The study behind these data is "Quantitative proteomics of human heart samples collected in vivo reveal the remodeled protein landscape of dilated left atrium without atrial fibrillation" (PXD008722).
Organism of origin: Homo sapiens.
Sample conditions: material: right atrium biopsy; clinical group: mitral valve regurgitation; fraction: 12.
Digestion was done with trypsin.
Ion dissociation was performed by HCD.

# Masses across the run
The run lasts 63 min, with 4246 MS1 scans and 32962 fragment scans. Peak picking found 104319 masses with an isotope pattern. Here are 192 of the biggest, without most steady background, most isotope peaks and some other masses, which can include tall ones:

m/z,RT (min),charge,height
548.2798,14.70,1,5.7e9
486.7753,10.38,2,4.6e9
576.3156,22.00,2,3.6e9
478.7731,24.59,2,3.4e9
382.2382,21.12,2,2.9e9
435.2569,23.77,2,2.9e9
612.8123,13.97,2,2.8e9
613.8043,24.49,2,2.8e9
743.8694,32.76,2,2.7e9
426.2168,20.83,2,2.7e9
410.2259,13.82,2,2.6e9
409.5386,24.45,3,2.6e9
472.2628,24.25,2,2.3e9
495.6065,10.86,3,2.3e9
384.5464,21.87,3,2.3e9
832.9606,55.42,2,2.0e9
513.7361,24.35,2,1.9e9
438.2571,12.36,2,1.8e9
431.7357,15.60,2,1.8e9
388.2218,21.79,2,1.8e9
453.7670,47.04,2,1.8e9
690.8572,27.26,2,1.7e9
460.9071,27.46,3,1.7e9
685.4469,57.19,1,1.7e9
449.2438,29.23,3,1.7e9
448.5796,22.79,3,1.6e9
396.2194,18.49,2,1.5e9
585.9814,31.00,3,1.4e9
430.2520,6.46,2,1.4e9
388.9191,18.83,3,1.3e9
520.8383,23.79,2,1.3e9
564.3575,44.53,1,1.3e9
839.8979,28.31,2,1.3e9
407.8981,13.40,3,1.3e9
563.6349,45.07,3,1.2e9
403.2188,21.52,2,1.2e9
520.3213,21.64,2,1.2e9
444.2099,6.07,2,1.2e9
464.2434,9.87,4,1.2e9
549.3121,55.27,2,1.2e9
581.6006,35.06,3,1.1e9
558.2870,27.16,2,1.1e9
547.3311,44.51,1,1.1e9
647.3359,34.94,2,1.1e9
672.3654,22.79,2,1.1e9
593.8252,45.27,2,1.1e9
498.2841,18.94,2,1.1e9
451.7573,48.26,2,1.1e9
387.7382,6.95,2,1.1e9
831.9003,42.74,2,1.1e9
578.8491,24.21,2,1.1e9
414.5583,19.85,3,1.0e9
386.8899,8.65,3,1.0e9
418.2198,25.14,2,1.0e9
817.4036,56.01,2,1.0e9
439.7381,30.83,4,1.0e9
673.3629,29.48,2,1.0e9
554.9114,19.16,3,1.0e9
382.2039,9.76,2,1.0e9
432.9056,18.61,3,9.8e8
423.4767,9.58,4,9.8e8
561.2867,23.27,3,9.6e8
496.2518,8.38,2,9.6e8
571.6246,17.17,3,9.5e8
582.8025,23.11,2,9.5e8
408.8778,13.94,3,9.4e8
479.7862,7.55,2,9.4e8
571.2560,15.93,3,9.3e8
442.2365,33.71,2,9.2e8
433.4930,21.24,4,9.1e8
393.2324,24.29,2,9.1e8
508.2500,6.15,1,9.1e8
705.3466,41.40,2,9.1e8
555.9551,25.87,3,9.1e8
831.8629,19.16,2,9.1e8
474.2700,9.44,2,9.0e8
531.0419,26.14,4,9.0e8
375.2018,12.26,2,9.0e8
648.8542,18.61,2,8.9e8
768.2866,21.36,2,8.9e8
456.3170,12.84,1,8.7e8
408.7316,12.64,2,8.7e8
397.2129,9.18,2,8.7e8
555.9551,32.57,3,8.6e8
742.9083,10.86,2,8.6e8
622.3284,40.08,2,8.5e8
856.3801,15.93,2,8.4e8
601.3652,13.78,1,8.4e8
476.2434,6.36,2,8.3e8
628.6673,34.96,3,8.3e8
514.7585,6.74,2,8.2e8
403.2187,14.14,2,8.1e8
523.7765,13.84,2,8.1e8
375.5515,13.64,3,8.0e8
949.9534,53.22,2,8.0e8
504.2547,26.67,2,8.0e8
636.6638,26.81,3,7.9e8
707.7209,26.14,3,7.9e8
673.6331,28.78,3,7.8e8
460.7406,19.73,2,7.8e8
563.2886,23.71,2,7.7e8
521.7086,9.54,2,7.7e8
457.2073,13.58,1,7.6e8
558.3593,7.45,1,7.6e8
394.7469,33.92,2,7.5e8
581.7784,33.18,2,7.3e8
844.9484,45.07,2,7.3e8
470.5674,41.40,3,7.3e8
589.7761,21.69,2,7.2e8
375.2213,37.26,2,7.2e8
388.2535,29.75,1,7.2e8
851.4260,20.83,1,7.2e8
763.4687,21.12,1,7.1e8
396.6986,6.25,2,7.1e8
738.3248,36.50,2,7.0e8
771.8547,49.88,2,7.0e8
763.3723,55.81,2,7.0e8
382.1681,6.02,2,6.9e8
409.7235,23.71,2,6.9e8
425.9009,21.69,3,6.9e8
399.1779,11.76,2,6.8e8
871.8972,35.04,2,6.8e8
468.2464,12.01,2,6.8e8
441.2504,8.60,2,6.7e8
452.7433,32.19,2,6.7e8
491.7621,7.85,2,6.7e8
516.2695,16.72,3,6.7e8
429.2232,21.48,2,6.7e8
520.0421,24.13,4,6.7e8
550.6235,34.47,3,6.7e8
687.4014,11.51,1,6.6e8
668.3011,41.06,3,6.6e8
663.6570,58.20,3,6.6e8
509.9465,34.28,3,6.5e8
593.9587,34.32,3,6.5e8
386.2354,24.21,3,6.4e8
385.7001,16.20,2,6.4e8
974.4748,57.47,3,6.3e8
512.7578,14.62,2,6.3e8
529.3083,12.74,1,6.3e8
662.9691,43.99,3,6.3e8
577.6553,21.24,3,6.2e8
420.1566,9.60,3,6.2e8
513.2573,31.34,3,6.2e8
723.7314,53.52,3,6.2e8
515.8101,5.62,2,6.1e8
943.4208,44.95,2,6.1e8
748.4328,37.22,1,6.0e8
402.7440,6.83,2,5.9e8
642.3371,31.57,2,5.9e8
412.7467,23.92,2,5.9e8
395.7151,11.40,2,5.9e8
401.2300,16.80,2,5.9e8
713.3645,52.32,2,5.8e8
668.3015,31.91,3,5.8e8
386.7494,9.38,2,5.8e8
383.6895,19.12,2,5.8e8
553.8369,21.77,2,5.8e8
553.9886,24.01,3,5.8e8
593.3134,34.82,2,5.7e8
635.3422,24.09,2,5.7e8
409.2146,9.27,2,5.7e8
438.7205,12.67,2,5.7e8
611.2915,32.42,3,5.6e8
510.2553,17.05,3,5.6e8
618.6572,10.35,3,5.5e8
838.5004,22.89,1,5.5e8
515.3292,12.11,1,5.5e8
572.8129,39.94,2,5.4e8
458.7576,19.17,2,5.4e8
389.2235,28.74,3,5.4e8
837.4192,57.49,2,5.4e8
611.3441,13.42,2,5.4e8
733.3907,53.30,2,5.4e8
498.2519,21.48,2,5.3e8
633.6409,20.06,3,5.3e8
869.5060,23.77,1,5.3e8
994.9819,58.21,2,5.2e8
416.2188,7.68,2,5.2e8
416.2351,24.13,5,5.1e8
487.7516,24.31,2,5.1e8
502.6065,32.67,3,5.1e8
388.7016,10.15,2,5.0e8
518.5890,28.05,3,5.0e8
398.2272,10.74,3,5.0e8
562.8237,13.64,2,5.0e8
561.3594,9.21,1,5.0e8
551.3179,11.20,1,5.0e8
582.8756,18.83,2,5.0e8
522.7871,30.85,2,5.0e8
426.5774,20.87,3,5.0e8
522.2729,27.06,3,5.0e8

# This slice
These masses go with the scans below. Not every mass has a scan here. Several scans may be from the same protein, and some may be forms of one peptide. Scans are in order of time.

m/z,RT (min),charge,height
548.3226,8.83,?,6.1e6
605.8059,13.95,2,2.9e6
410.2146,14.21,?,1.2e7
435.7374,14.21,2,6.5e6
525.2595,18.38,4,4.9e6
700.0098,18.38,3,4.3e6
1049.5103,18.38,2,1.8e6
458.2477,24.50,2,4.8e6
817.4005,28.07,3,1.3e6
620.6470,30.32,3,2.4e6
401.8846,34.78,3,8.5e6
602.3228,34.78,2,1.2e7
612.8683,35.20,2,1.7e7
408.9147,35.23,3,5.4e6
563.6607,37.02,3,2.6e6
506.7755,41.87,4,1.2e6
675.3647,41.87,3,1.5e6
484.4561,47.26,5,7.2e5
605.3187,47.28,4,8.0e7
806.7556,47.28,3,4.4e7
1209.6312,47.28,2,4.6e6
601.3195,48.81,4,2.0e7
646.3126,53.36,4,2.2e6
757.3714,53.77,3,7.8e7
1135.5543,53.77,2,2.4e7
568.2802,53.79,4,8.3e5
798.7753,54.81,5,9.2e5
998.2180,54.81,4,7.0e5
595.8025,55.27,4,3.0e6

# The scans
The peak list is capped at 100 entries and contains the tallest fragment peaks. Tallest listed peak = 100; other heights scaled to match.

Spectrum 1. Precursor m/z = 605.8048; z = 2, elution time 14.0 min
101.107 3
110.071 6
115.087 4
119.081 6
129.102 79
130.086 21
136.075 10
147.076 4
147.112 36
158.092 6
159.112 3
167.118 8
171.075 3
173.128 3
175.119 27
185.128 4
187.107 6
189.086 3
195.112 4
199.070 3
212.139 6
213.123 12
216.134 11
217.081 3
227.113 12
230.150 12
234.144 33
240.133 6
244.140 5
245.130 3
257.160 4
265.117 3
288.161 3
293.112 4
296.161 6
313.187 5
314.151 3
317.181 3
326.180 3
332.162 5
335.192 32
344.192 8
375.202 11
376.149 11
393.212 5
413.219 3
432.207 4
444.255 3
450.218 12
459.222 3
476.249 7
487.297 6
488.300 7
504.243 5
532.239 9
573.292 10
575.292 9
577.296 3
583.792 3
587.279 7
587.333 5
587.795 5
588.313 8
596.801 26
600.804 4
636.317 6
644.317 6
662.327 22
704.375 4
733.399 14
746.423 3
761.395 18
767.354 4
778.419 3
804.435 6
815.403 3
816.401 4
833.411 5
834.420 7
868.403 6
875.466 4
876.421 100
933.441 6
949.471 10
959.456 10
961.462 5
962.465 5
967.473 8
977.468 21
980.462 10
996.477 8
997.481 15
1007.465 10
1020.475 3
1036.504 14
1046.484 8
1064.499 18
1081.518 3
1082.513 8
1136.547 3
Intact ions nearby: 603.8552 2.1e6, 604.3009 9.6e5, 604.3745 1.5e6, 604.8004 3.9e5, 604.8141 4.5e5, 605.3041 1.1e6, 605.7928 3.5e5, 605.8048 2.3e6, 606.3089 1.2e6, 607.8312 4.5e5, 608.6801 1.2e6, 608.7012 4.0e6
Peak identities: 101.107: immonium K, 129.102: y1-H2O, 130.086: y1-NH3, 147.112: y1, 159.112: int. SV-CO, 171.075: int. TS-H2O, 187.107: int. SV, 189.086: int. TS, 199.070: int. DT-H2O, 216.134: y2-H2O, 217.081: int. DT, 227.113: b2-NH3, 234.144: y2, 244.140: b2, 314.151: int. VTM-H2O, 317.181: y3-H2O, 326.180: b3-NH3, 332.162: int. VTM, 335.192: y3, 432.207: y4-H2O, 444.255: b4, 450.218: y4, 575.292: b5, 596.801: precursor-H2O(2+), 636.317: y6, 644.317: b6-H2O, 662.327: b6, 733.399: a7, 761.395: b7, 767.354: y7, 868.403: y8, 876.421: b8, 949.471: y9-H2O, 959.456: b9-H2O, 967.473: y9, 977.468: b9, 1036.504: a10, 1046.484: b10-H2O, 1064.499: b10
Putative IDs:
1) SRVTMSVDTSK [probable, 90%]
Protein: Immunoglobulin heavy variable 4-28 (IGHV4-28, A0A0C4DH34)

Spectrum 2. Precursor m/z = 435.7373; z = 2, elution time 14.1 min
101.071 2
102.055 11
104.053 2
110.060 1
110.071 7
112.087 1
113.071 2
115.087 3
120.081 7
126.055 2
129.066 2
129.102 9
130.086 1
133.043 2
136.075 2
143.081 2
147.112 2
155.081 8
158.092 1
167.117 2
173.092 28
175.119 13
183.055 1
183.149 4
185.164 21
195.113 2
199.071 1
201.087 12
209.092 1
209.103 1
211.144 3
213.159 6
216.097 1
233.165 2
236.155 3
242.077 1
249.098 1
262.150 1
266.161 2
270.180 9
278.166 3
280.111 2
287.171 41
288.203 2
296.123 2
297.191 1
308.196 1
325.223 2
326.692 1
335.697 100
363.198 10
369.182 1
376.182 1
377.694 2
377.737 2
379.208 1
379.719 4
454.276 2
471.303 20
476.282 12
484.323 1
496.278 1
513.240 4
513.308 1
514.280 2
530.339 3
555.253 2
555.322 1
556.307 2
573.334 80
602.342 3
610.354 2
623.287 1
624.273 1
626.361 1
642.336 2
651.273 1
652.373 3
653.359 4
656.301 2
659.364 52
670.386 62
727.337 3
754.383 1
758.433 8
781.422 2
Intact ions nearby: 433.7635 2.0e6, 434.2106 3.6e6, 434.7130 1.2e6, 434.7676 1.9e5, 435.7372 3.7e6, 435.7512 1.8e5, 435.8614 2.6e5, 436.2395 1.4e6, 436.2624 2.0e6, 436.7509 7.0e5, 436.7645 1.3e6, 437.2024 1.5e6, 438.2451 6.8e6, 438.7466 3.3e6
Peak identities: 102.055: immonium E, 112.087: immonium R-NH3, 158.092: y1-NH3, 167.117: int. PP-CO, 173.092: a2, 175.119: y1, 183.149: int. PL-CO, 195.113: int. PP, 201.087: b2, 211.144: int. PL, 262.150: y2, 278.166: y5-H2O(2+), 287.171: y5(2+), 308.196: int. PPL, 326.692: y6-H2O(2+), 335.697: y6(2+), 363.198: y3, 476.282: y4, 496.278: int. PPLTS, 555.322: y5-H2O, 556.307: y5-NH3, 573.334: y5, 652.373: y6-H2O, 653.359: y6-NH3, 670.386: y6, 781.422: y7-H2O
Putative IDs:
1) AEPPLTSR [confident, 99%]
Protein: Coiled-coil domain-containing protein 141 (CCDC141, Q6ZP82)

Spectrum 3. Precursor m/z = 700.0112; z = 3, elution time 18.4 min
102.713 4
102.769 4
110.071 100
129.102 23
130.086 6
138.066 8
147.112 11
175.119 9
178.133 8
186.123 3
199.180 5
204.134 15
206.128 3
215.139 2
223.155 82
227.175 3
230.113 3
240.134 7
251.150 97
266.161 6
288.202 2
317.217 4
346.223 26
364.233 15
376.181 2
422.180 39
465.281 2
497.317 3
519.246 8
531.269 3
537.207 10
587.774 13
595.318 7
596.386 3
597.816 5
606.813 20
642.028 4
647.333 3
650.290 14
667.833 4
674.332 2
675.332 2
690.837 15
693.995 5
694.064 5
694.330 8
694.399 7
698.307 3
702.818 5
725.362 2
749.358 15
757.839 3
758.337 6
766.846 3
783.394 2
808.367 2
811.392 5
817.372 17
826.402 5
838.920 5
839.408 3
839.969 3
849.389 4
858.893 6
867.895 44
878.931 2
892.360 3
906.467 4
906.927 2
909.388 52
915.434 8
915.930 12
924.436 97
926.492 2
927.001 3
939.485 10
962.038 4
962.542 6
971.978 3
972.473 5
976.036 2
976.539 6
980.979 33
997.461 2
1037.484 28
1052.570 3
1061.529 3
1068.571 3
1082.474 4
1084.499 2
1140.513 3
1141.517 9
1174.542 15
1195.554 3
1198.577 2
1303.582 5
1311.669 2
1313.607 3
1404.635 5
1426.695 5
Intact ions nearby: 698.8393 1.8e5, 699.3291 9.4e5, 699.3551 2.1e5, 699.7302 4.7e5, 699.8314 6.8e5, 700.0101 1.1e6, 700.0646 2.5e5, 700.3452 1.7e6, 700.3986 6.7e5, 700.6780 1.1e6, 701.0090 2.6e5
Peak identities: 110.071: immonium H, 175.119: y1, 199.180: int. LI-CO, 215.139: int. IT, 223.155: a2, 227.175: int. LI, 230.113: int. TQ, 251.150: b2, 266.161: int. HK, 346.223: b3-H2O, 364.233: b3, 422.180: y3, 465.281: b4, 519.246: y8(2+), 531.269: b9(2+), 537.207: y4, 587.774: y9(2+), 595.318: b10(2+), 650.290: y5, 675.332: b11(2+), 694.330: precursor-NH3(3+), 702.818: y11(2+), 749.358: y6, 757.839: y12-H2O(2+), 758.337: y12-NH3(2+), 766.846: y12(2+), 808.367: y13-H2O(2+), 817.372: y13(2+), 838.920: b14(2+), 858.893: y14-H2O(2+), 867.895: y14(2+), 892.360: y7-NH3, 906.467: b8-H2O, 909.388: y7, 915.434: y15-H2O(2+), 915.930: y15-NH3(2+), 924.436: y15(2+), 971.978: y16-H2O(2+), 972.473: y16-NH3(2+), 980.979: y16(2+), 1037.484: y8, 1061.529: b9, 1174.542: y9, 1303.582: y10, 1404.635: y11
Putative IDs:
1) HLITTQTEHKC(+57.02)VLDSC(+57.02)R [confident, 99%]
Protein: Cysteine desulfurase (NFS1, Q9Y697)

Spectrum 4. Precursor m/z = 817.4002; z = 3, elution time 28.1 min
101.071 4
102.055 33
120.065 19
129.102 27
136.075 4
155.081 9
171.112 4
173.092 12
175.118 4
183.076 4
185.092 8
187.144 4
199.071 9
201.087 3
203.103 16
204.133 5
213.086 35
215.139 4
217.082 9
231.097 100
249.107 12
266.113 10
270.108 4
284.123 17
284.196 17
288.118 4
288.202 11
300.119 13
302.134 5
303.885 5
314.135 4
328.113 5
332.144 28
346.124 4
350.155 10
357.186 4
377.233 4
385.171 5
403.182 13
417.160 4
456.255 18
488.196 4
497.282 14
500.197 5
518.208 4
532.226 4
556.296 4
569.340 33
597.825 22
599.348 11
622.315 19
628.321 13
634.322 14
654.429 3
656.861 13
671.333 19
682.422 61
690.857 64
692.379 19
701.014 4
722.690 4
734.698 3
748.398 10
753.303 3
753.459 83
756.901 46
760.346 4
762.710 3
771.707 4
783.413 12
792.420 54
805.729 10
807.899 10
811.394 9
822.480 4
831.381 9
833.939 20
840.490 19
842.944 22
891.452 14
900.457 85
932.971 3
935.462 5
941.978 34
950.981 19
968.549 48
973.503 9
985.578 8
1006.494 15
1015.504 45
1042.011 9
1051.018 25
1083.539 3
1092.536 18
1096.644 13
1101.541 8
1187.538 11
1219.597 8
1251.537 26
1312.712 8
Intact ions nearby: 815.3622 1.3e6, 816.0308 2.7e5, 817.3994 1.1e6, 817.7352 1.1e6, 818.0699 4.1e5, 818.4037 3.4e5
Peak identities: 101.071: immonium Q, 102.055: y1-H2O, 120.065: y1, 155.081: int. AT-H2O, 173.092: int. AT, 183.076: int. AE-H2O, 199.071: int. TD-H2O, 201.087: int. AE, 217.082: int. TD, 231.097: y2-H2O, 249.107: y2, 270.108: int. TDA-H2O, 284.123: int. EAT-H2O, 288.118: int. TDA, 302.134: int. EAT, 328.113: int. DTE-H2O, 332.144: y3-H2O, 346.124: int. DTE, 350.155: y3, 357.186: b3, 377.233: b7(2+), 403.182: y4-H2O, 417.160: int. TDAE, 456.255: b4, 532.226: y5-H2O, 569.340: b5, 599.348: b11(2+), 654.429: a6, 656.861: b12(2+), 682.422: b6, 692.379: b13(2+), 753.459: b7, 756.901: b14(2+), 783.413: b15-H2O(2+), 792.420: b15(2+), 811.394: precursor-H2O(3+), 822.480: b8-H2O, 833.939: b16-H2O(2+), 840.490: b8, 842.944: b16(2+), 891.452: b17-H2O(2+), 900.457: b17(2+), 941.978: b18-H2O(2+), 950.981: b18(2+), 968.549: b9, 1006.494: b19-H2O(2+), 1015.504: b19(2+), 1042.011: b20-H2O(2+), 1051.018: b20(2+), 1092.536: b21-H2O(2+), 1096.644: b10, 1101.541: b21(2+), 1312.712: b12
Putative IDs:
1) AREVLLASQKTDAEATDTEATET [confident, 99%]
Protein: Small ribosomal subunit protein bS16m (MRPS16, Q9Y3D3)

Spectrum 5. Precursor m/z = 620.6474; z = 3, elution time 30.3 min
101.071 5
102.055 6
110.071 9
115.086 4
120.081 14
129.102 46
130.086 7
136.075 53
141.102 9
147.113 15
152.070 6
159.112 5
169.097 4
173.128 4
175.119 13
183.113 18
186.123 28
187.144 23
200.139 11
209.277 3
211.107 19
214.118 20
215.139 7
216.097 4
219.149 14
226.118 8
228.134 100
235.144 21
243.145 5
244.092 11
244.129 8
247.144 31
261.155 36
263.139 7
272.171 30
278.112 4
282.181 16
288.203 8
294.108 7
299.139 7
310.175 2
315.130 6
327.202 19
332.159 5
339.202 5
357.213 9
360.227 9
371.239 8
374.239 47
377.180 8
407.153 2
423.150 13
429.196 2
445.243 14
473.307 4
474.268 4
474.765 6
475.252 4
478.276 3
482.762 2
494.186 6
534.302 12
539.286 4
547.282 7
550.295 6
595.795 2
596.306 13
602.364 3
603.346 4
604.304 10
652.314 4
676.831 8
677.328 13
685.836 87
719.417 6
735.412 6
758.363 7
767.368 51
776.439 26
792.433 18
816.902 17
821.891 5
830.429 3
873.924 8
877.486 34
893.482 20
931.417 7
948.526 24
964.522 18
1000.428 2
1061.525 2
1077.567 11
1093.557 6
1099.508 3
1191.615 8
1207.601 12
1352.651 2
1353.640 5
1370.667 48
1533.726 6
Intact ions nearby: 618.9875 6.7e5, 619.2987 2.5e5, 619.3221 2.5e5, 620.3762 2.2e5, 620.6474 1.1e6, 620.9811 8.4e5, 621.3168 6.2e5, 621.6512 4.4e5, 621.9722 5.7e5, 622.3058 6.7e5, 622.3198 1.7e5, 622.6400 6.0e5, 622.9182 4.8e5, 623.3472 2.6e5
Peak identities: nothing assigned
Putative IDs: none found

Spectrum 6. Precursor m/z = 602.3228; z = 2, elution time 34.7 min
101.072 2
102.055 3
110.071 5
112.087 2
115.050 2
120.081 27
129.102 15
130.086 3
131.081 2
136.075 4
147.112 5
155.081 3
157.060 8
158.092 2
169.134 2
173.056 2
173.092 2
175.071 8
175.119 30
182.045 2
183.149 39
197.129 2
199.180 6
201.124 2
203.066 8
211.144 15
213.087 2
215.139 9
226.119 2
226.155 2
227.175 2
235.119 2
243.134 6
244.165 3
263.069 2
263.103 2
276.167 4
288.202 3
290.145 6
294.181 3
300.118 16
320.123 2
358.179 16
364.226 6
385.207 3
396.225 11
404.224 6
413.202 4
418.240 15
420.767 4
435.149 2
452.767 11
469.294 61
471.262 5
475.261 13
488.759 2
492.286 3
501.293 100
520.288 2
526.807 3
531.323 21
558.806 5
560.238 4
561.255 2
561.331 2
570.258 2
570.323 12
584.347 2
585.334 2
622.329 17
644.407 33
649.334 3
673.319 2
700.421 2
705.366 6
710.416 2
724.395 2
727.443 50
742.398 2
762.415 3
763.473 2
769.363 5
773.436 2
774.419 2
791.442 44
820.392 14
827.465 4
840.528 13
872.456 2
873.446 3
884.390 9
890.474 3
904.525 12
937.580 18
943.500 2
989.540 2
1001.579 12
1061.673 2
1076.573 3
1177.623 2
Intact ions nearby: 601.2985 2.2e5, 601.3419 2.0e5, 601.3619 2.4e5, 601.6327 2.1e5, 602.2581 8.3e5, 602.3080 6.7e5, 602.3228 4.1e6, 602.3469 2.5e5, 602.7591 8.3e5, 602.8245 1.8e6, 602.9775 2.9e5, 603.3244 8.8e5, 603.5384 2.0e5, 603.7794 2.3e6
Peak identities: 112.087: immonium R-NH3, 158.092: y1-NH3, 175.071: a2, 175.119: y1, 183.149: int. PI-CO, 199.180: int. LL-CO, 203.066: b2, 211.144: int. PI, 213.087: int. DP, 227.175: int. LL, 290.145: y2, 300.118: b3, 358.179: int. PIM(+15.99), 364.226: y6-CH4SO(2+), 385.207: a4, 396.225: y6(2+), 413.202: b4, 418.240: y3, 420.767: y7-CH4SO(2+), 452.767: y7(2+), 469.294: y8-CH4SO(2+), 471.262: int. PIM(+15.99)L, 492.286: y8-H2O(2+), 501.293: y8(2+), 526.807: y9-CH4SO(2+), 531.323: y4, 558.806: y9(2+), 560.238: b5, 570.323: precursor-CH4SO(2+), 584.347: int. PIM(+15.99)LL, 644.407: y5, 673.319: b6, 727.443: y6-CH4SO, 773.436: y6-H2O, 774.419: y6-NH3, 791.442: y6, 840.528: y7-CH4SO, 904.525: y7, 937.580: y8-CH4SO, 1001.579: y8
Putative IDs:
1) SDPIM(+15.99)LLKDR [confident, 99%]
Protein: Pyruvate dehydrogenase E1 component subunit alpha, somatic form, mitochondrial (PDHA1, P08559)

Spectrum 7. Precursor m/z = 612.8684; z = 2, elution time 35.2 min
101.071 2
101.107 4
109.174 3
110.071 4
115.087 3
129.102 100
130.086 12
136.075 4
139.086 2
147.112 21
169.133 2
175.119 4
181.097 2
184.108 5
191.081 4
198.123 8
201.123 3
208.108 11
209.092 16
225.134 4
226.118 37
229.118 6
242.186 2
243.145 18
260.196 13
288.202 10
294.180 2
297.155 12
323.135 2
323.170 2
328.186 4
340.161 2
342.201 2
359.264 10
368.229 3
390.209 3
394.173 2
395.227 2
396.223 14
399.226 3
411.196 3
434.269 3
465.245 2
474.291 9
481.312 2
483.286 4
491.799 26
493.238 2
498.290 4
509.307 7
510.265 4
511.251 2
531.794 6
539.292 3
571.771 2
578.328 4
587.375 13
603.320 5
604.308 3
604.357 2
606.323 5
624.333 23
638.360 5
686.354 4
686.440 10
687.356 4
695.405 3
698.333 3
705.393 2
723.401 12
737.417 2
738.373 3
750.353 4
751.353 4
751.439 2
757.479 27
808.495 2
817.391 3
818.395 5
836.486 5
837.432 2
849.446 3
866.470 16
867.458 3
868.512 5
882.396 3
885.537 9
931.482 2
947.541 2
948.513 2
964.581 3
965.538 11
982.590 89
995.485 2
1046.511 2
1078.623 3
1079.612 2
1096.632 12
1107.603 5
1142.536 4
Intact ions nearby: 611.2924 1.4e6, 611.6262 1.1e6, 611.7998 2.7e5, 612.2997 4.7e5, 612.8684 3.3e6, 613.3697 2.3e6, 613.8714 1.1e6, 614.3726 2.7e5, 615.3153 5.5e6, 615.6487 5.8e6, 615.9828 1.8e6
Peak identities: 101.071: immonium Q, 101.107: a1, 129.102: y1-H2O, 130.086: y1-NH3, 147.112: y1, 225.134: b2-H2O, 226.118: b2-NH3, 242.186: y2-H2O, 243.145: b2, 260.196: y2, 297.155: int. PQA, 323.170: b3-NH3, 328.186: int. VLD, 340.161: int. NPQ, 359.264: y3, 396.223: int. PQAV, 399.226: int. AVLD, 411.196: int. NPQA, 434.269: y8-H2O(2+), 474.291: y4, 483.286: y9-NH3(2+), 491.799: y9(2+), 509.307: int. PQAVL, 539.292: b5, 587.375: y5, 604.357: precursor-NH3(2+), 624.333: int. PQAVLD, 638.360: b6, 686.440: y6, 751.439: b7, 757.479: y7, 849.446: b8-NH3, 866.470: b8, 868.512: y8-NH3, 885.537: y8, 948.513: b9-NH3, 964.581: y9-H2O, 965.538: b9, 982.590: y9, 1078.623: b10, 1079.612: y10-NH3, 1096.632: y10
Putative IDs:
1) KNPQAVLDVLK [confident, 99%]
Protein: Serine/threonine-protein kinase PAK 2 (PAK2, Q13177) (or a close relative)
Likely also present: LDLMM(+15.99)NVNTR, 2+, precursor 611.80. Ions: 175.119: y1, 229.118: b2, 342.201: b3, 390.209: y3, 603.320: y5, 750.353: y6

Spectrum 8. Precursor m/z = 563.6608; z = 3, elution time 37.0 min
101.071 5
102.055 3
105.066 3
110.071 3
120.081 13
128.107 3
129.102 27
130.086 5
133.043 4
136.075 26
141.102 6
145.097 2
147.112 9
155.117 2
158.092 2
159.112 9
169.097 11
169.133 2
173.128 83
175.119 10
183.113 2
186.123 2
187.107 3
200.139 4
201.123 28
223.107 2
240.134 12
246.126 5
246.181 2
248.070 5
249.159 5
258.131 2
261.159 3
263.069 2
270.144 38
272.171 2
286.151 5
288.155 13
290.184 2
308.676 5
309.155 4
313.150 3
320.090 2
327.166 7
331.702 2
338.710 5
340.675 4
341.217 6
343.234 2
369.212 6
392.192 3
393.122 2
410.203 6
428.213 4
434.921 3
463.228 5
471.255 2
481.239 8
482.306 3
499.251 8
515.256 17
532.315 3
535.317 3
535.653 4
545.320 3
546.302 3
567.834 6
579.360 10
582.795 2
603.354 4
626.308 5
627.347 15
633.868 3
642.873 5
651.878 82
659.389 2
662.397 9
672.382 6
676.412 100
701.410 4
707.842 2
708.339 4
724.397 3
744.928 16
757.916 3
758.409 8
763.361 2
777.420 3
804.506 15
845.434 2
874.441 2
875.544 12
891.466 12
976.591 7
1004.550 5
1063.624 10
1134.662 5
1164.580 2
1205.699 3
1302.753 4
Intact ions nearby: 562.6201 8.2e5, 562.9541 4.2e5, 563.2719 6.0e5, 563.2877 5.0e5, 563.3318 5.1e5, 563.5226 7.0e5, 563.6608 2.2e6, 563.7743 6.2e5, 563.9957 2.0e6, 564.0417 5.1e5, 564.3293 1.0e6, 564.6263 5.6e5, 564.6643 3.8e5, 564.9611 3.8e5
Peak identities: 141.102: int. PA-CO, 158.092: y1-NH3, 159.112: int. SV-CO, 169.097: int. PA, 173.128: a2, 175.119: y1, 183.113: b2-H2O, 187.107: int. SV, 200.139: int. AK, 201.123: b2, 240.134: int. PAA, 270.144: b3-H2O, 272.171: y2, 288.155: b3, 290.184: y5(2+), 327.166: int. PAAS, 338.710: y6(2+), 369.212: b4-H2O, 428.213: int. PAAST, 482.306: y4, 499.251: int. PAASTA, 532.315: y10(2+), 567.834: y11(2+), 579.360: y5, 603.354: y12(2+), 642.873: y13-H2O(2+), 651.878: y13(2+), 659.389: y6-NH3, 676.412: y6, 701.410: y14(2+), 744.928: y15(2+), 804.506: y7, 875.544: y8, 976.591: y9, 1063.624: y10, 1134.662: y11, 1205.699: y12, 1302.753: y13
Putative IDs:
1) SLSVPAASTAKPPPLPR [confident, 99%]
Protein: Tuberin (TSC2, P49815)

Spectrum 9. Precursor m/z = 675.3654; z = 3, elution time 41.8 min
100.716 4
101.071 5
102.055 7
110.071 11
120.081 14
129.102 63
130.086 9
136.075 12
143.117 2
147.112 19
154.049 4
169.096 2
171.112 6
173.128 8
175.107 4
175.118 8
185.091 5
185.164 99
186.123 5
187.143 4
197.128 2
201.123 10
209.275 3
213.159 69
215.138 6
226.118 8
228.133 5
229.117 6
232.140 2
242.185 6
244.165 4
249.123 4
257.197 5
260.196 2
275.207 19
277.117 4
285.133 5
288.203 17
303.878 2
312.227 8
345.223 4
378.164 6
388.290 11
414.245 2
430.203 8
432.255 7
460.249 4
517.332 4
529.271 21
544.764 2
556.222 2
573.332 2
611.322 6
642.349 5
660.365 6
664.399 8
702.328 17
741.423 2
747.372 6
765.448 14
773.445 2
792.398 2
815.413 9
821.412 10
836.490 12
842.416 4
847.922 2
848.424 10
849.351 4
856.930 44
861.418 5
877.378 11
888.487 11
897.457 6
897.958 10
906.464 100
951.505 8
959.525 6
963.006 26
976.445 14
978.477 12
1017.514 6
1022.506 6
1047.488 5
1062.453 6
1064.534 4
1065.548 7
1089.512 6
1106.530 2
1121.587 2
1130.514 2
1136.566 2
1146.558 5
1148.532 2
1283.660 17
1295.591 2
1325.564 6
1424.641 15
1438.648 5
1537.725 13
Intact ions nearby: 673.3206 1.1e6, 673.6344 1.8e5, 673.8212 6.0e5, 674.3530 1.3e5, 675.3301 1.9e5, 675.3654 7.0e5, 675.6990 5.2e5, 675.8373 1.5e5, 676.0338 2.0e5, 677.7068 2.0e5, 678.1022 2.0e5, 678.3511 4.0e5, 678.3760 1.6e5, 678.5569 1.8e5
Peak identities: 102.055: immonium E, 120.081: immonium F, 129.102: y1-H2O, 130.086: y1-NH3, 143.117: int. VA-CO, 147.112: y1, 171.112: int. VA, 185.164: a2, 213.159: b2, 242.185: int. IK, 249.123: int. TF, 257.197: y2-H2O, 275.207: y2, 277.117: int. FE, 312.227: b3, 378.164: int. TFE, 388.290: y3, 414.245: int. VASR, 430.203: int. ASRN(+0.98), 517.332: y4, 664.399: y5, 741.423: b7, 765.448: y6, 821.412: y14(2+), 836.490: y7, 847.922: y15-H2O(2+), 848.424: y15-NH3(2+), 856.930: y15(2+), 888.487: b8, 897.457: y16-H2O(2+), 897.958: y16-NH3(2+), 906.464: y16(2+), 951.505: y8, 959.525: b9, 963.006: y17(2+), 1065.548: y9, 1283.660: y11
Putative IDs:
1) VLVASRN(+0.98)FANDATFEIKK [confident, 98%]
Protein: Pyruvate dehydrogenase E1 component subunit alpha, somatic form, mitochondrial (PDHA1, P08559)

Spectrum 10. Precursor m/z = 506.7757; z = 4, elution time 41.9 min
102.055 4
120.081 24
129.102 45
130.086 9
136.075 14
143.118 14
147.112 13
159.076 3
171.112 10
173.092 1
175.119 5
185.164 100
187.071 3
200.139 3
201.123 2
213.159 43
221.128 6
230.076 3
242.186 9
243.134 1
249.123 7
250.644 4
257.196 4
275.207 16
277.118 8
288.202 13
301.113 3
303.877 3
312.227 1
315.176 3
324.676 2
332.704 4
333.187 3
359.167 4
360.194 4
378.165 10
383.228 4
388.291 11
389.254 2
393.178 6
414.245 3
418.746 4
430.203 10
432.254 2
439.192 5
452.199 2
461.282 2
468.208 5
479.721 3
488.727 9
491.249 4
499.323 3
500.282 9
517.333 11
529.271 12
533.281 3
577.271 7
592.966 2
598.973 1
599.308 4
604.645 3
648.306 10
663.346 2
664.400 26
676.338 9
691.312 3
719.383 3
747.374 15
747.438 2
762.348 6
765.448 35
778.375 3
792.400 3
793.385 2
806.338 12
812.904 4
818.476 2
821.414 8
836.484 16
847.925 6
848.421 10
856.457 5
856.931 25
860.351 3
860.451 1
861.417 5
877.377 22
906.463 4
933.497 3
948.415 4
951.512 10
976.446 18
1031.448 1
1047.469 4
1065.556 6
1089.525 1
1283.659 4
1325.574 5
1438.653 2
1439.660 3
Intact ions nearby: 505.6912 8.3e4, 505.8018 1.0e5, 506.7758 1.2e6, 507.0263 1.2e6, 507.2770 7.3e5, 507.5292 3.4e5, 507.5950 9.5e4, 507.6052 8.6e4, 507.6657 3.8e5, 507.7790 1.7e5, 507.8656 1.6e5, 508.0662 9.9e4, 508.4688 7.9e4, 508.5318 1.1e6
The same neutral mass as scan 9, in a different charge state and at about the same time. Shared peaks include that scan's y6, y7, y8, y9, y11, y14(2+), y15(2+) and y16(2+).
Peak identities: 102.055: immonium E, 120.081: immonium F, 129.102: y1-H2O, 130.086: y1-NH3, 143.118: int. VA-CO, 147.112: y1, 159.076: int. AS, 171.112: int. VA, 173.092: int. AT, 185.164: a2, 187.071: int. DA, 213.159: b2, 221.128: int. TF-CO, 230.076: int. ND, 242.186: int. IK, 243.134: int. EI, 249.123: int. TF, 257.196: y2-H2O, 275.207: y2, 277.118: int. FE, 301.113: int. AND, 312.227: b3, 315.176: int. ASR, 332.704: y5(2+), 359.167: int. SRN(+0.98), 378.165: int. TFE, 383.228: y6(2+), 388.291: y3, 414.245: int. VASR, 418.746: y7(2+), 430.203: int. ASRN(+0.98), 491.249: int. TFEI, 499.323: y4-H2O, 517.333: y4, 533.281: y9(2+), 604.645: y16(3+), 664.400: y5, 747.438: y6-H2O, 765.448: y6, 812.904: y14-NH3(2+), 818.476: y7-H2O, 821.414: y14(2+), 836.484: y7, 847.925: y15-H2O(2+), 848.421: y15-NH3(2+), 856.931: y15(2+), 906.463: y16(2+), 933.497: y8-H2O, 951.512: y8, 1065.556: y9, 1283.659: y11
Putative IDs:
1) VLVASRN(+0.98)FANDATFEIKK [probable, 85%]
2) VLVASR(+0.98)NFANDATFEIKK [unlikely, 10%]
Protein: Pyruvate dehydrogenase E1 component subunit alpha, somatic form, mitochondrial (PDHA1, P08559)

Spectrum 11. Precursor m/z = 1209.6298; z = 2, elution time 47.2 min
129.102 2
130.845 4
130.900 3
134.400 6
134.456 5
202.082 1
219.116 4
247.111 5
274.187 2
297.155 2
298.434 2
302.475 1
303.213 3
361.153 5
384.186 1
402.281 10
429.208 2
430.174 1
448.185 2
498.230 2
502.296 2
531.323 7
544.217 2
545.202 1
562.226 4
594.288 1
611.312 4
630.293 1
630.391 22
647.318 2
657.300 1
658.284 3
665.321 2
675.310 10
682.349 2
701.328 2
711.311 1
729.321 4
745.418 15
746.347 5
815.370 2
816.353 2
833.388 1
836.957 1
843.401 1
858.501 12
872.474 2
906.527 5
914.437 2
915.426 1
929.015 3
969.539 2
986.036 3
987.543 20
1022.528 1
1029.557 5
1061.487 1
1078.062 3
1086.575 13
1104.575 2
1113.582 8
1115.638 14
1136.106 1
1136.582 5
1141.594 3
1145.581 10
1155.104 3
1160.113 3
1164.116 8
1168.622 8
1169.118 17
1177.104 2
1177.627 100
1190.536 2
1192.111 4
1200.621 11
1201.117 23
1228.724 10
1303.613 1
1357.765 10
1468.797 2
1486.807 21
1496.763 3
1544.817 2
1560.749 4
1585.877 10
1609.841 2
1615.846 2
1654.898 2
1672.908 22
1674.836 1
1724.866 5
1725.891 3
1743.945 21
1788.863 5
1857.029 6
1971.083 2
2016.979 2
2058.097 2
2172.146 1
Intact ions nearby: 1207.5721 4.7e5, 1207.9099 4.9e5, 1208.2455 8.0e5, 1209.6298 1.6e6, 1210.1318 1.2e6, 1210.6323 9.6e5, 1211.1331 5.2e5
Peak identities: 129.102: y1-H2O, 202.082: int. NS, 219.116: a2, 247.111: b2, 297.155: b3-CH4SO, 303.213: y2, 361.153: b3, 384.186: b4-CH4SO, 402.281: y3, 429.208: int. NSNL, 430.174: b4-H2O, 448.185: b4, 498.230: b5-CH4SO, 531.323: y4, 544.217: b5-H2O, 545.202: b5-NH3, 562.226: b5, 611.312: b6-CH4SO, 630.391: y5, 647.318: a6, 657.300: b6-H2O, 658.284: b6-NH3, 675.310: b6, 682.349: b7-CH4SO, 729.321: b7-NH3, 745.418: y6, 746.347: b7, 815.370: b8-H2O, 816.353: b8-NH3, 836.957: y14(2+), 858.501: y7, 872.474: y15(2+), 914.437: b9-H2O, 915.426: b9-NH3, 929.015: y16(2+), 969.539: y8-H2O, 986.036: y17(2+), 987.543: y8, 1029.557: y18(2+), 1061.487: b10, 1078.062: y19-NH3(2+), 1086.575: y19(2+), 1115.638: y9, 1136.106: y20(2+), 1136.582: b20(2+), 1177.627: precursor-CH4SO(2+), 1190.536: b11, 1200.621: precursor-H2O(2+), 1201.117: precursor-NH3(2+), 1228.724: y10, 1303.613: b12, 1357.765: y11, 1468.797: y12-H2O, 1486.807: y12, 1496.763: b14-CH4SO, 1560.749: b14, 1585.877: y13, 1609.841: b15-CH4SO, 1654.898: y14-H2O, 1672.908: y14, 1724.866: b16-CH4SO, 1743.945: y15, 1788.863: b16, 1857.029: y16, 1971.083: y17, 2016.979: b18, 2058.097: y18, 2172.146: y19
Putative IDs:
1) M(+15.99)VNSNLASVEELKEIDVEVRK [confident, 99%]
Protein: Pyruvate dehydrogenase E1 component subunit alpha, somatic form, mitochondrial (PDHA1, P08559)

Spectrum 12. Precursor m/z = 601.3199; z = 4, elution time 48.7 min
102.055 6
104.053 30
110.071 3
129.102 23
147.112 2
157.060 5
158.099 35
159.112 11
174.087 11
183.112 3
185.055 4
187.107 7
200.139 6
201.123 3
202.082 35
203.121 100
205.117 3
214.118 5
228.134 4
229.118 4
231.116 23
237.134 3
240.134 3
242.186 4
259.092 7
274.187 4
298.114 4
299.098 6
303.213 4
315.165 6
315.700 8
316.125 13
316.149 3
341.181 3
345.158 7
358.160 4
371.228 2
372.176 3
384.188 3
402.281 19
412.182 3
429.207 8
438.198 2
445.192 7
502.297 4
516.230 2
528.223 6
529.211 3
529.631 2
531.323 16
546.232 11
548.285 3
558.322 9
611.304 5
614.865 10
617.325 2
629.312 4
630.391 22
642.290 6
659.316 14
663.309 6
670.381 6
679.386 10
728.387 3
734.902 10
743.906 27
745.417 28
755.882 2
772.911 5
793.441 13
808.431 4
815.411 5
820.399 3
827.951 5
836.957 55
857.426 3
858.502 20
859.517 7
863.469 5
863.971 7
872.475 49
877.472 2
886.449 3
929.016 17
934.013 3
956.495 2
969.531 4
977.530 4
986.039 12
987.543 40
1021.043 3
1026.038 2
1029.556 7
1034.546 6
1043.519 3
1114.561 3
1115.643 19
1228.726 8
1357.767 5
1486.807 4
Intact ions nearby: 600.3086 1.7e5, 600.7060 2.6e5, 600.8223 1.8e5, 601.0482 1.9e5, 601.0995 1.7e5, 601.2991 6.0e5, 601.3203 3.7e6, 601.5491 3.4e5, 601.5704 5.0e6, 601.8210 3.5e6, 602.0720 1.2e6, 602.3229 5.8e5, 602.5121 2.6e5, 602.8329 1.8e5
Compared with scan 11, this peptide measures about 15.99 Da lighter. The peaks in common include that scan's y10, y11, y12, y14(2+), y15(2+), y16(2+), y17(2+) and y18(2+). Moved by the same mass: scan 11's b2 to 231.116, b3 to 345.158, b5 to 546.232, b6 to 659.316.
Peak identities: 102.055: immonium E, 104.053: immonium M, 129.102: y1-H2O, 147.112: y1, 159.112: int. SV-CO, 174.087: int. NS-CO, 187.107: int. SV, 200.139: int. NL-CO, 201.123: int. VE-CO, 202.082: int. NS, 203.121: a2, 214.118: int. VN, 228.134: int. NL, 229.118: int. VE, 231.116: b2, 242.186: int. LK, 259.092: int. EE, 298.114: int. NSN-H2O, 303.213: y2, 315.165: int. SNL, 315.700: y5(2+), 316.125: int. NSN, 316.149: int. SVE, 345.158: b3, 358.160: int. VEE, 371.228: int. ELK, 372.176: int. EEL, 402.281: y3, 429.207: int. NSNL, 445.192: int. SVEE, 528.223: b5-H2O, 529.211: b5-NH3, 531.323: y4, 546.232: b5, 558.322: y9(2+), 614.865: y10(2+), 630.391: y5, 642.290: b6-NH3, 659.316: b6, 670.381: y11-H2O(2+), 679.386: y11(2+), 728.387: y6-NH3, 734.902: y12-H2O(2+), 743.906: y12(2+), 745.417: y6, 793.441: y13(2+), 827.951: y14-H2O(2+), 836.957: y14(2+), 858.502: y7, 863.469: y15-H2O(2+), 863.971: y15-H2O(2+) isotope, 872.475: y15(2+), 929.016: y16(2+), 969.531: y8-H2O, 977.530: y17-NH3(2+), 986.039: y17(2+), 987.543: y8, 1021.043: y18-NH3(2+), 1029.556: y18(2+), 1115.643: y9, 1228.726: y10, 1357.767: y11, 1486.807: y12
Putative IDs:
1) MVNSNLASVEELKEIDVEVRK [confident, 99%]
Protein: Pyruvate dehydrogenase E1 component subunit alpha, somatic form, mitochondrial (PDHA1, P08559)

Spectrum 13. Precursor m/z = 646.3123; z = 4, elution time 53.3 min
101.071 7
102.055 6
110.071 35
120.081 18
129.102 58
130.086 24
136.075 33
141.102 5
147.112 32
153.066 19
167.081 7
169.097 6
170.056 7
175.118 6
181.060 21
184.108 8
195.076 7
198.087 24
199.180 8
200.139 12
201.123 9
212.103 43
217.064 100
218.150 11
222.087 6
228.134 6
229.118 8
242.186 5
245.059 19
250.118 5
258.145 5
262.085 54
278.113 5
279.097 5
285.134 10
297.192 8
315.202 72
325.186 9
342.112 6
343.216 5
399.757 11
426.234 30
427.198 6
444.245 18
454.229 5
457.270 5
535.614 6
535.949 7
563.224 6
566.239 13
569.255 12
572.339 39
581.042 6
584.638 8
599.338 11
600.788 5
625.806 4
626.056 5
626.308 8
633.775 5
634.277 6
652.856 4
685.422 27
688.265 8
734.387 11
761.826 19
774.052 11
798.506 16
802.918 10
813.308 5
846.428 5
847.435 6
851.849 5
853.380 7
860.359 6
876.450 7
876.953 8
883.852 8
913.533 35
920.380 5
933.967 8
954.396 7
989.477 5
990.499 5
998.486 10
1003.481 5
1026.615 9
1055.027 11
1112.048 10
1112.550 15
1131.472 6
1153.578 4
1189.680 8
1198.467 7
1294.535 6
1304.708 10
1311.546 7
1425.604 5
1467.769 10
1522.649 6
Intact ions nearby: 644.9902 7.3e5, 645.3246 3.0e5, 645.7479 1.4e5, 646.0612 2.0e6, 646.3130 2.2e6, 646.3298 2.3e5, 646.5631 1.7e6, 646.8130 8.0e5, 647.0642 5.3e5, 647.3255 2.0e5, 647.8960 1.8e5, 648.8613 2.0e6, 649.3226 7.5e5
Peak identities: 102.055: immonium E, 110.071: immonium H, 120.081: immonium F, 129.102: y1-H2O, 130.086: y1-NH3, 136.075: immonium Y, 141.102: int. PA-CO, 147.112: y1, 169.097: int. PA, 184.108: int. NP-CO, 198.087: b2-CH4SO, 200.139: y2-H2O, 201.123: y2-NH3, 212.103: int. NP, 218.150: y2, 228.134: int. NL, 229.118: int. ID, 242.186: int. LK, 245.059: b2-NH3, 258.145: int. KE, 262.085: b2, 279.097: int. YD, 285.134: int. FH, 297.192: y3-H2O, 315.202: y3, 325.186: int. PNL, 342.112: b3-NH3, 343.216: y6(2+), 399.757: y7(2+), 426.234: y4-H2O, 444.245: y4, 454.229: int. PNLE, 457.270: y8(2+), 535.614: y13(3+), 535.949: y13(3+) isotope, 563.224: int. DFHY, 569.255: int. PNLED, 572.339: y5, 584.638: y14(3+), 652.856: y11(2+), 685.422: y6, 688.265: b11-NH3(2+), 734.387: y12(2+), 774.052: y19(3+), 798.506: y7, 802.918: y13(2+), 813.308: b7-NH3, 876.450: y14(2+), 876.953: y14(2+) isotope, 883.852: b14-NH3(2+), 913.533: y8, 933.967: y15(2+), 989.477: y16-H2O(2+), 998.486: y16(2+), 1026.615: y9, 1055.027: y17(2+), 1112.048: y18(2+), 1112.550: y18(2+) isotope, 1189.680: y10, 1304.708: y11, 1467.769: y12
Putative IDs:
1) M(+15.99)NPNLEDFHYDYIDLLKEPAK at M+1 [confident, 99%]
Protein: Coiled-coil domain-containing protein 141 (CCDC141, Q6ZP82)

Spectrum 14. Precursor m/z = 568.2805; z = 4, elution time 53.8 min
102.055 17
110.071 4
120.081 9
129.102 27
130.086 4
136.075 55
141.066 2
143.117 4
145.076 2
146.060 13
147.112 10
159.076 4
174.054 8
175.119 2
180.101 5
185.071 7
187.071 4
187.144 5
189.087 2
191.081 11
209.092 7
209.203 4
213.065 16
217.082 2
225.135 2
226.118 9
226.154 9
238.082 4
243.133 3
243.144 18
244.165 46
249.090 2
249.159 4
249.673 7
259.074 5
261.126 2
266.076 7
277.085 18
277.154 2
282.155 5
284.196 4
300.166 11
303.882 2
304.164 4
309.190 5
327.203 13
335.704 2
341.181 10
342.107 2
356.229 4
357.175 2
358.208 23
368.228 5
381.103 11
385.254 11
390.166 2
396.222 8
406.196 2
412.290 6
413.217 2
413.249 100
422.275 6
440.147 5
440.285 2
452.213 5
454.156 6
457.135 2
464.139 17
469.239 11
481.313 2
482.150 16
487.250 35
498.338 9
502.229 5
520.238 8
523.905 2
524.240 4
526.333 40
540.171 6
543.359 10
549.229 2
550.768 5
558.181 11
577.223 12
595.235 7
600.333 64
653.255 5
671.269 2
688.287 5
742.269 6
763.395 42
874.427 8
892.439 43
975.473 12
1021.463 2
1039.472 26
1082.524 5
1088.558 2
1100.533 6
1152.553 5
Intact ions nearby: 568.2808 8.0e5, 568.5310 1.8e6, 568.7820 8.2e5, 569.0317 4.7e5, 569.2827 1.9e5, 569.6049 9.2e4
Peak identities: 102.055: immonium E, 129.102: y1-H2O, 130.086: y1-NH3, 136.075: immonium Y, 147.112: y1, 159.076: int. GE-CO, 187.071: int. GE, 225.135: b2-H2O, 226.118: b2-NH3, 226.154: y2-H2O, 243.133: int. LE, 243.144: b2, 244.165: y2, 249.090: int. M(+15.99)E-CO, 249.159: int. YL-CO, 259.074: int. M(+15.99)E-H2O, 261.126: int. LM(+15.99), 277.085: int. M(+15.99)E, 277.154: int. YL, 282.155: b3-H2O, 300.166: b3, 341.181: y3-NH3, 357.175: int. LEN, 358.208: y3, 385.254: a4, 390.166: int. LM(+15.99)E, 396.222: b4-NH3, 406.196: int. EYL, 413.249: b4, 440.147: int. M(+15.99)EY, 469.239: y4-H2O, 487.250: y4, 520.238: y8(2+), 600.333: y5, 763.395: y6, 874.427: y7-H2O, 892.439: y7, 975.473: y8-CH4SO, 1021.463: y8-H2O, 1039.472: y8, 1088.558: y9-CH4SO, 1152.553: y9
Putative IDs:
1) NKGITWGEETLM(+15.99)EYLENPK at M+2 [confident, 99%]
Protein: Cytochrome c (CYCS, P62894, Bos taurus), a common contaminant

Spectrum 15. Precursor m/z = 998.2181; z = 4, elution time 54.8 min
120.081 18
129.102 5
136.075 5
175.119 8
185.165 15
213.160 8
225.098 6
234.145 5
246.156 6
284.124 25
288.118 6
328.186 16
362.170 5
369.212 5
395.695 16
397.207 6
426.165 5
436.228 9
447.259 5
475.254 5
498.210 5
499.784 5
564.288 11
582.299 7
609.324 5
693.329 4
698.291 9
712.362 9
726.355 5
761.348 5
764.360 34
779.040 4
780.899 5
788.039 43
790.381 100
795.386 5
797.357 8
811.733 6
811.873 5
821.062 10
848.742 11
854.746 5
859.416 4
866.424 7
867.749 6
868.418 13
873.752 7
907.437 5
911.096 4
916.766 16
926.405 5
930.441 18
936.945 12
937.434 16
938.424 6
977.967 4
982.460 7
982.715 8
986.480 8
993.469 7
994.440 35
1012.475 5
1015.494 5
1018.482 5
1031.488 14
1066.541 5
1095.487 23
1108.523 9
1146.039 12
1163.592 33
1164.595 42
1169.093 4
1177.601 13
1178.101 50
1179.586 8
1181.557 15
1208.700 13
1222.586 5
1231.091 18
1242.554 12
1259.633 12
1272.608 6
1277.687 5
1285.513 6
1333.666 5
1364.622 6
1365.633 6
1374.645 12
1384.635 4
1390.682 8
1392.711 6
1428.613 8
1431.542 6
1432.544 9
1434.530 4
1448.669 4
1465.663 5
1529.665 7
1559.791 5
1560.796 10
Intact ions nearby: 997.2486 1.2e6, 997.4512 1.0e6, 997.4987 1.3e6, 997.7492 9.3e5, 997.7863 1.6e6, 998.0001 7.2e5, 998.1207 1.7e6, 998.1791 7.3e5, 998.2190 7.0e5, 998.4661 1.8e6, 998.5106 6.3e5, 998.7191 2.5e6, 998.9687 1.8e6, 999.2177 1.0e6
Peak identities: 120.081: immonium F, 175.119: y1, 246.156: y2, 288.118: int. TGE, 395.695: y6(2+), 436.228: y3, 564.288: y4, 693.329: y5, 712.362: b6, 761.348: b13(2+), 764.360: b20(3+), 788.039: b21(3+), 790.381: y6, 811.873: b14(2+), 821.062: b22(3+), 854.746: b23(3+), 859.416: b15-H2O(2+), 868.418: b15(2+), 873.752: b24(3+), 916.766: b25(3+), 930.441: y8-CH4SO, 936.945: b16(2+), 977.967: b17-NH3(2+), 986.480: b17(2+), 994.440: y8, 1018.482: b28(3+), 1031.488: y9-CH4SO, 1095.487: y9, 1108.523: b10, 1146.039: b20(2+), 1181.557: b21(2+), 1222.586: b22-NH3(2+), 1231.091: b22(2+), 1242.554: y10, 1272.608: b23-H2O(2+), 1364.622: y12-CH4SO, 1365.633: b25-H2O(2+), 1374.645: b25(2+), 1384.635: b12, 1428.613: y12, 1465.663: y13-CH4SO, 1529.665: y13
Putative IDs:
1) ERPEISPPSDFEHTIHVGFDAVTGEFTGM(+15.99)PEQW(+3.99)AR [probable, 90%]
Protein: Serine/threonine-protein kinase PAK 2 (PAK2, Q13177)

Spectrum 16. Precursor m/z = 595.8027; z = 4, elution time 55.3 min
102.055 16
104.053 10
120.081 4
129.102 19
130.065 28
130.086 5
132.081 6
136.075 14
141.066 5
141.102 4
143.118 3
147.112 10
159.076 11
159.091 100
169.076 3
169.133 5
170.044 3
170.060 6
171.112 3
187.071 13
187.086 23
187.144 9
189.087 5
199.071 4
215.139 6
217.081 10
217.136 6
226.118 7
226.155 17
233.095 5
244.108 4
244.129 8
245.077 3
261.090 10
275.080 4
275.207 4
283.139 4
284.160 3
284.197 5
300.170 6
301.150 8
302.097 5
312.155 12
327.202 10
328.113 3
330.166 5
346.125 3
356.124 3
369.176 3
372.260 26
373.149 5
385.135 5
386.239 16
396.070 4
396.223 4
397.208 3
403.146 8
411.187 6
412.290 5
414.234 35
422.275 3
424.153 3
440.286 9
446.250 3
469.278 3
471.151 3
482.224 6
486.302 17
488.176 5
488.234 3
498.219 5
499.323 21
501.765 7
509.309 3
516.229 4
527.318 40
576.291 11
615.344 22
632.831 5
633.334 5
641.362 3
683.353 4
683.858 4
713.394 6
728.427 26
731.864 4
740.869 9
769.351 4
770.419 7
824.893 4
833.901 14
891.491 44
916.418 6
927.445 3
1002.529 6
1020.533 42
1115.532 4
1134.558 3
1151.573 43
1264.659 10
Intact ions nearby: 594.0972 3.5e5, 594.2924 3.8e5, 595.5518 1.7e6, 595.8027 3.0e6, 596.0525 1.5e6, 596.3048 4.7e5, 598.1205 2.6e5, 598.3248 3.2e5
Peak identities: 102.055: immonium E, 104.053: immonium M, 129.102: y1-H2O, 130.086: y1-NH3, 136.075: immonium Y, 143.118: int. GI-CO, 147.112: y1, 159.076: int. GE-CO, 159.091: immonium W, 171.112: int. GI, 187.071: int. GE, 187.144: int. IT-CO, 215.139: int. IT, 226.118: b2-NH3, 226.155: int. PK, 233.095: int. ME-CO, 244.108: int. WG, 261.090: int. ME, 275.207: y2, 283.139: b3-NH3, 372.260: y3, 373.149: int. WGE, 396.223: b4-NH3, 424.153: int. MEY, 446.250: y7(2+), 469.278: y4-NH3, 486.302: y4, 501.765: y8-H2O(2+), 576.291: y9(2+), 615.344: y5, 632.831: y10(2+), 633.334: y10(2+) isotope, 683.353: y11(2+), 683.858: y11(2+) isotope, 728.427: y6, 891.491: y7, 1002.529: y8-H2O, 1020.533: y8, 1151.573: y9, 1264.659: y10
Putative IDs:
1) NKGITWGEETLMEYLENPKK [confident, 99%]
Protein: Cytochrome c (CYCS, P62894, Bos taurus), a common contaminant

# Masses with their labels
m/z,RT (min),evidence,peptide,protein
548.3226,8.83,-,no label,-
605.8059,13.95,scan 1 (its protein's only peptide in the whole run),SRVTMSVDTSK,IGHV4-28 (rests on one peptide)
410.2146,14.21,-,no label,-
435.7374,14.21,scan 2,AEPPLTSR,CCDC141
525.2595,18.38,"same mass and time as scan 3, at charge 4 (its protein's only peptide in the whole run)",HLITTQTEHKC(+57.02)VLDSC(+57.02)R,NFS1 (rests on one peptide)
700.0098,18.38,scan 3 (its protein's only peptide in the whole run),HLITTQTEHKC(+57.02)VLDSC(+57.02)R,NFS1 (rests on one peptide)
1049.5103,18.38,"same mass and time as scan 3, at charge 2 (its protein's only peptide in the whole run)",HLITTQTEHKC(+57.02)VLDSC(+57.02)R,NFS1 (rests on one peptide)
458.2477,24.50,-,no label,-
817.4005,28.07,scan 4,AREVLLASQKTDAEATDTEATET,MRPS16
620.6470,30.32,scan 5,no label,-
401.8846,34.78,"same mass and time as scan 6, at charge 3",SDPIM(+15.99)LLKDR,PDHA1
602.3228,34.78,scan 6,SDPIM(+15.99)LLKDR,PDHA1
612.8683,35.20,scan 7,KNPQAVLDVLK,PAK2 (or a close relative)
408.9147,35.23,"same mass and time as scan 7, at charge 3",KNPQAVLDVLK,PAK2 (or a close relative)
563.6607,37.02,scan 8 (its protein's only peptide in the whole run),SLSVPAASTAKPPPLPR,TSC2 (rests on one peptide)
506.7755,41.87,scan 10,VLVASRN(+0.98)FANDATFEIKK (site uncertain),PDHA1
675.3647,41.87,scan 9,VLVASRN(+0.98)FANDATFEIKK,PDHA1
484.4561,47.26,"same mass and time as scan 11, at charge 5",M(+15.99)VNSNLASVEELKEIDVEVRK,PDHA1
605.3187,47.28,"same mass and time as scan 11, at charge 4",M(+15.99)VNSNLASVEELKEIDVEVRK,PDHA1
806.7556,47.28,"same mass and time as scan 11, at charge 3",M(+15.99)VNSNLASVEELKEIDVEVRK,PDHA1
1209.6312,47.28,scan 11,M(+15.99)VNSNLASVEELKEIDVEVRK,PDHA1
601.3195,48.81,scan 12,MVNSNLASVEELKEIDVEVRK,PDHA1
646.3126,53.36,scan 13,M(+15.99)NPNLEDFHYDYIDLLKEPAK at M+1,CCDC141
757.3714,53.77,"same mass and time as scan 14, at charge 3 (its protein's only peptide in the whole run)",NKGITWGEETLM(+15.99)EYLENPK at M+2,"CYCS of Bos taurus, a contaminant (rests on one peptide)"
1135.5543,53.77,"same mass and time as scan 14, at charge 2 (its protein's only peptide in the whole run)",NKGITWGEETLM(+15.99)EYLENPK at M+2,"CYCS of Bos taurus, a contaminant (rests on one peptide)"
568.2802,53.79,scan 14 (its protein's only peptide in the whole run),NKGITWGEETLM(+15.99)EYLENPK at M+2,"CYCS of Bos taurus, a contaminant (rests on one peptide)"
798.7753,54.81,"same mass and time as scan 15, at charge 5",ERPEISPPSDFEHTIHVGFDAVTGEFTGM(+15.99)PEQW(+3.99)AR,PAK2
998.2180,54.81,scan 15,ERPEISPPSDFEHTIHVGFDAVTGEFTGM(+15.99)PEQW(+3.99)AR,PAK2
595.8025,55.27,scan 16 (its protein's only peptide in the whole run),NKGITWGEETLMEYLENPKK,"CYCS of Bos taurus, a contaminant (rests on one peptide)"

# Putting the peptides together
- Scans 2 and 13: 2 peptides of Coiled-coil domain-containing protein 141 (CCDC141, Q6ZP82). These scans cover residues 1126-1146 and 1296-1303 of its 1530 residues.
- Scans 6, 9, 10, 11 and 12: 3 peptides of Pyruvate dehydrogenase E1 component subunit alpha, somatic form, mitochondrial (PDHA1, P08559). These scans cover residues 23-40 and 314-344 of its 390 residues.
- Scans 7 and 15: 2 peptides of Serine/threonine-protein kinase PAK 2 (PAK2, Q13177). These scans cover residues 70-104 and 118-128 of its 524 residues. 1 of the peptides could also come from a close relative.
- Scans 14 and 16: 2 peptides of Cytochrome c (CYCS, P62894, Bos taurus), a common contaminant. These scans cover residues 55-74 of its 105 residues.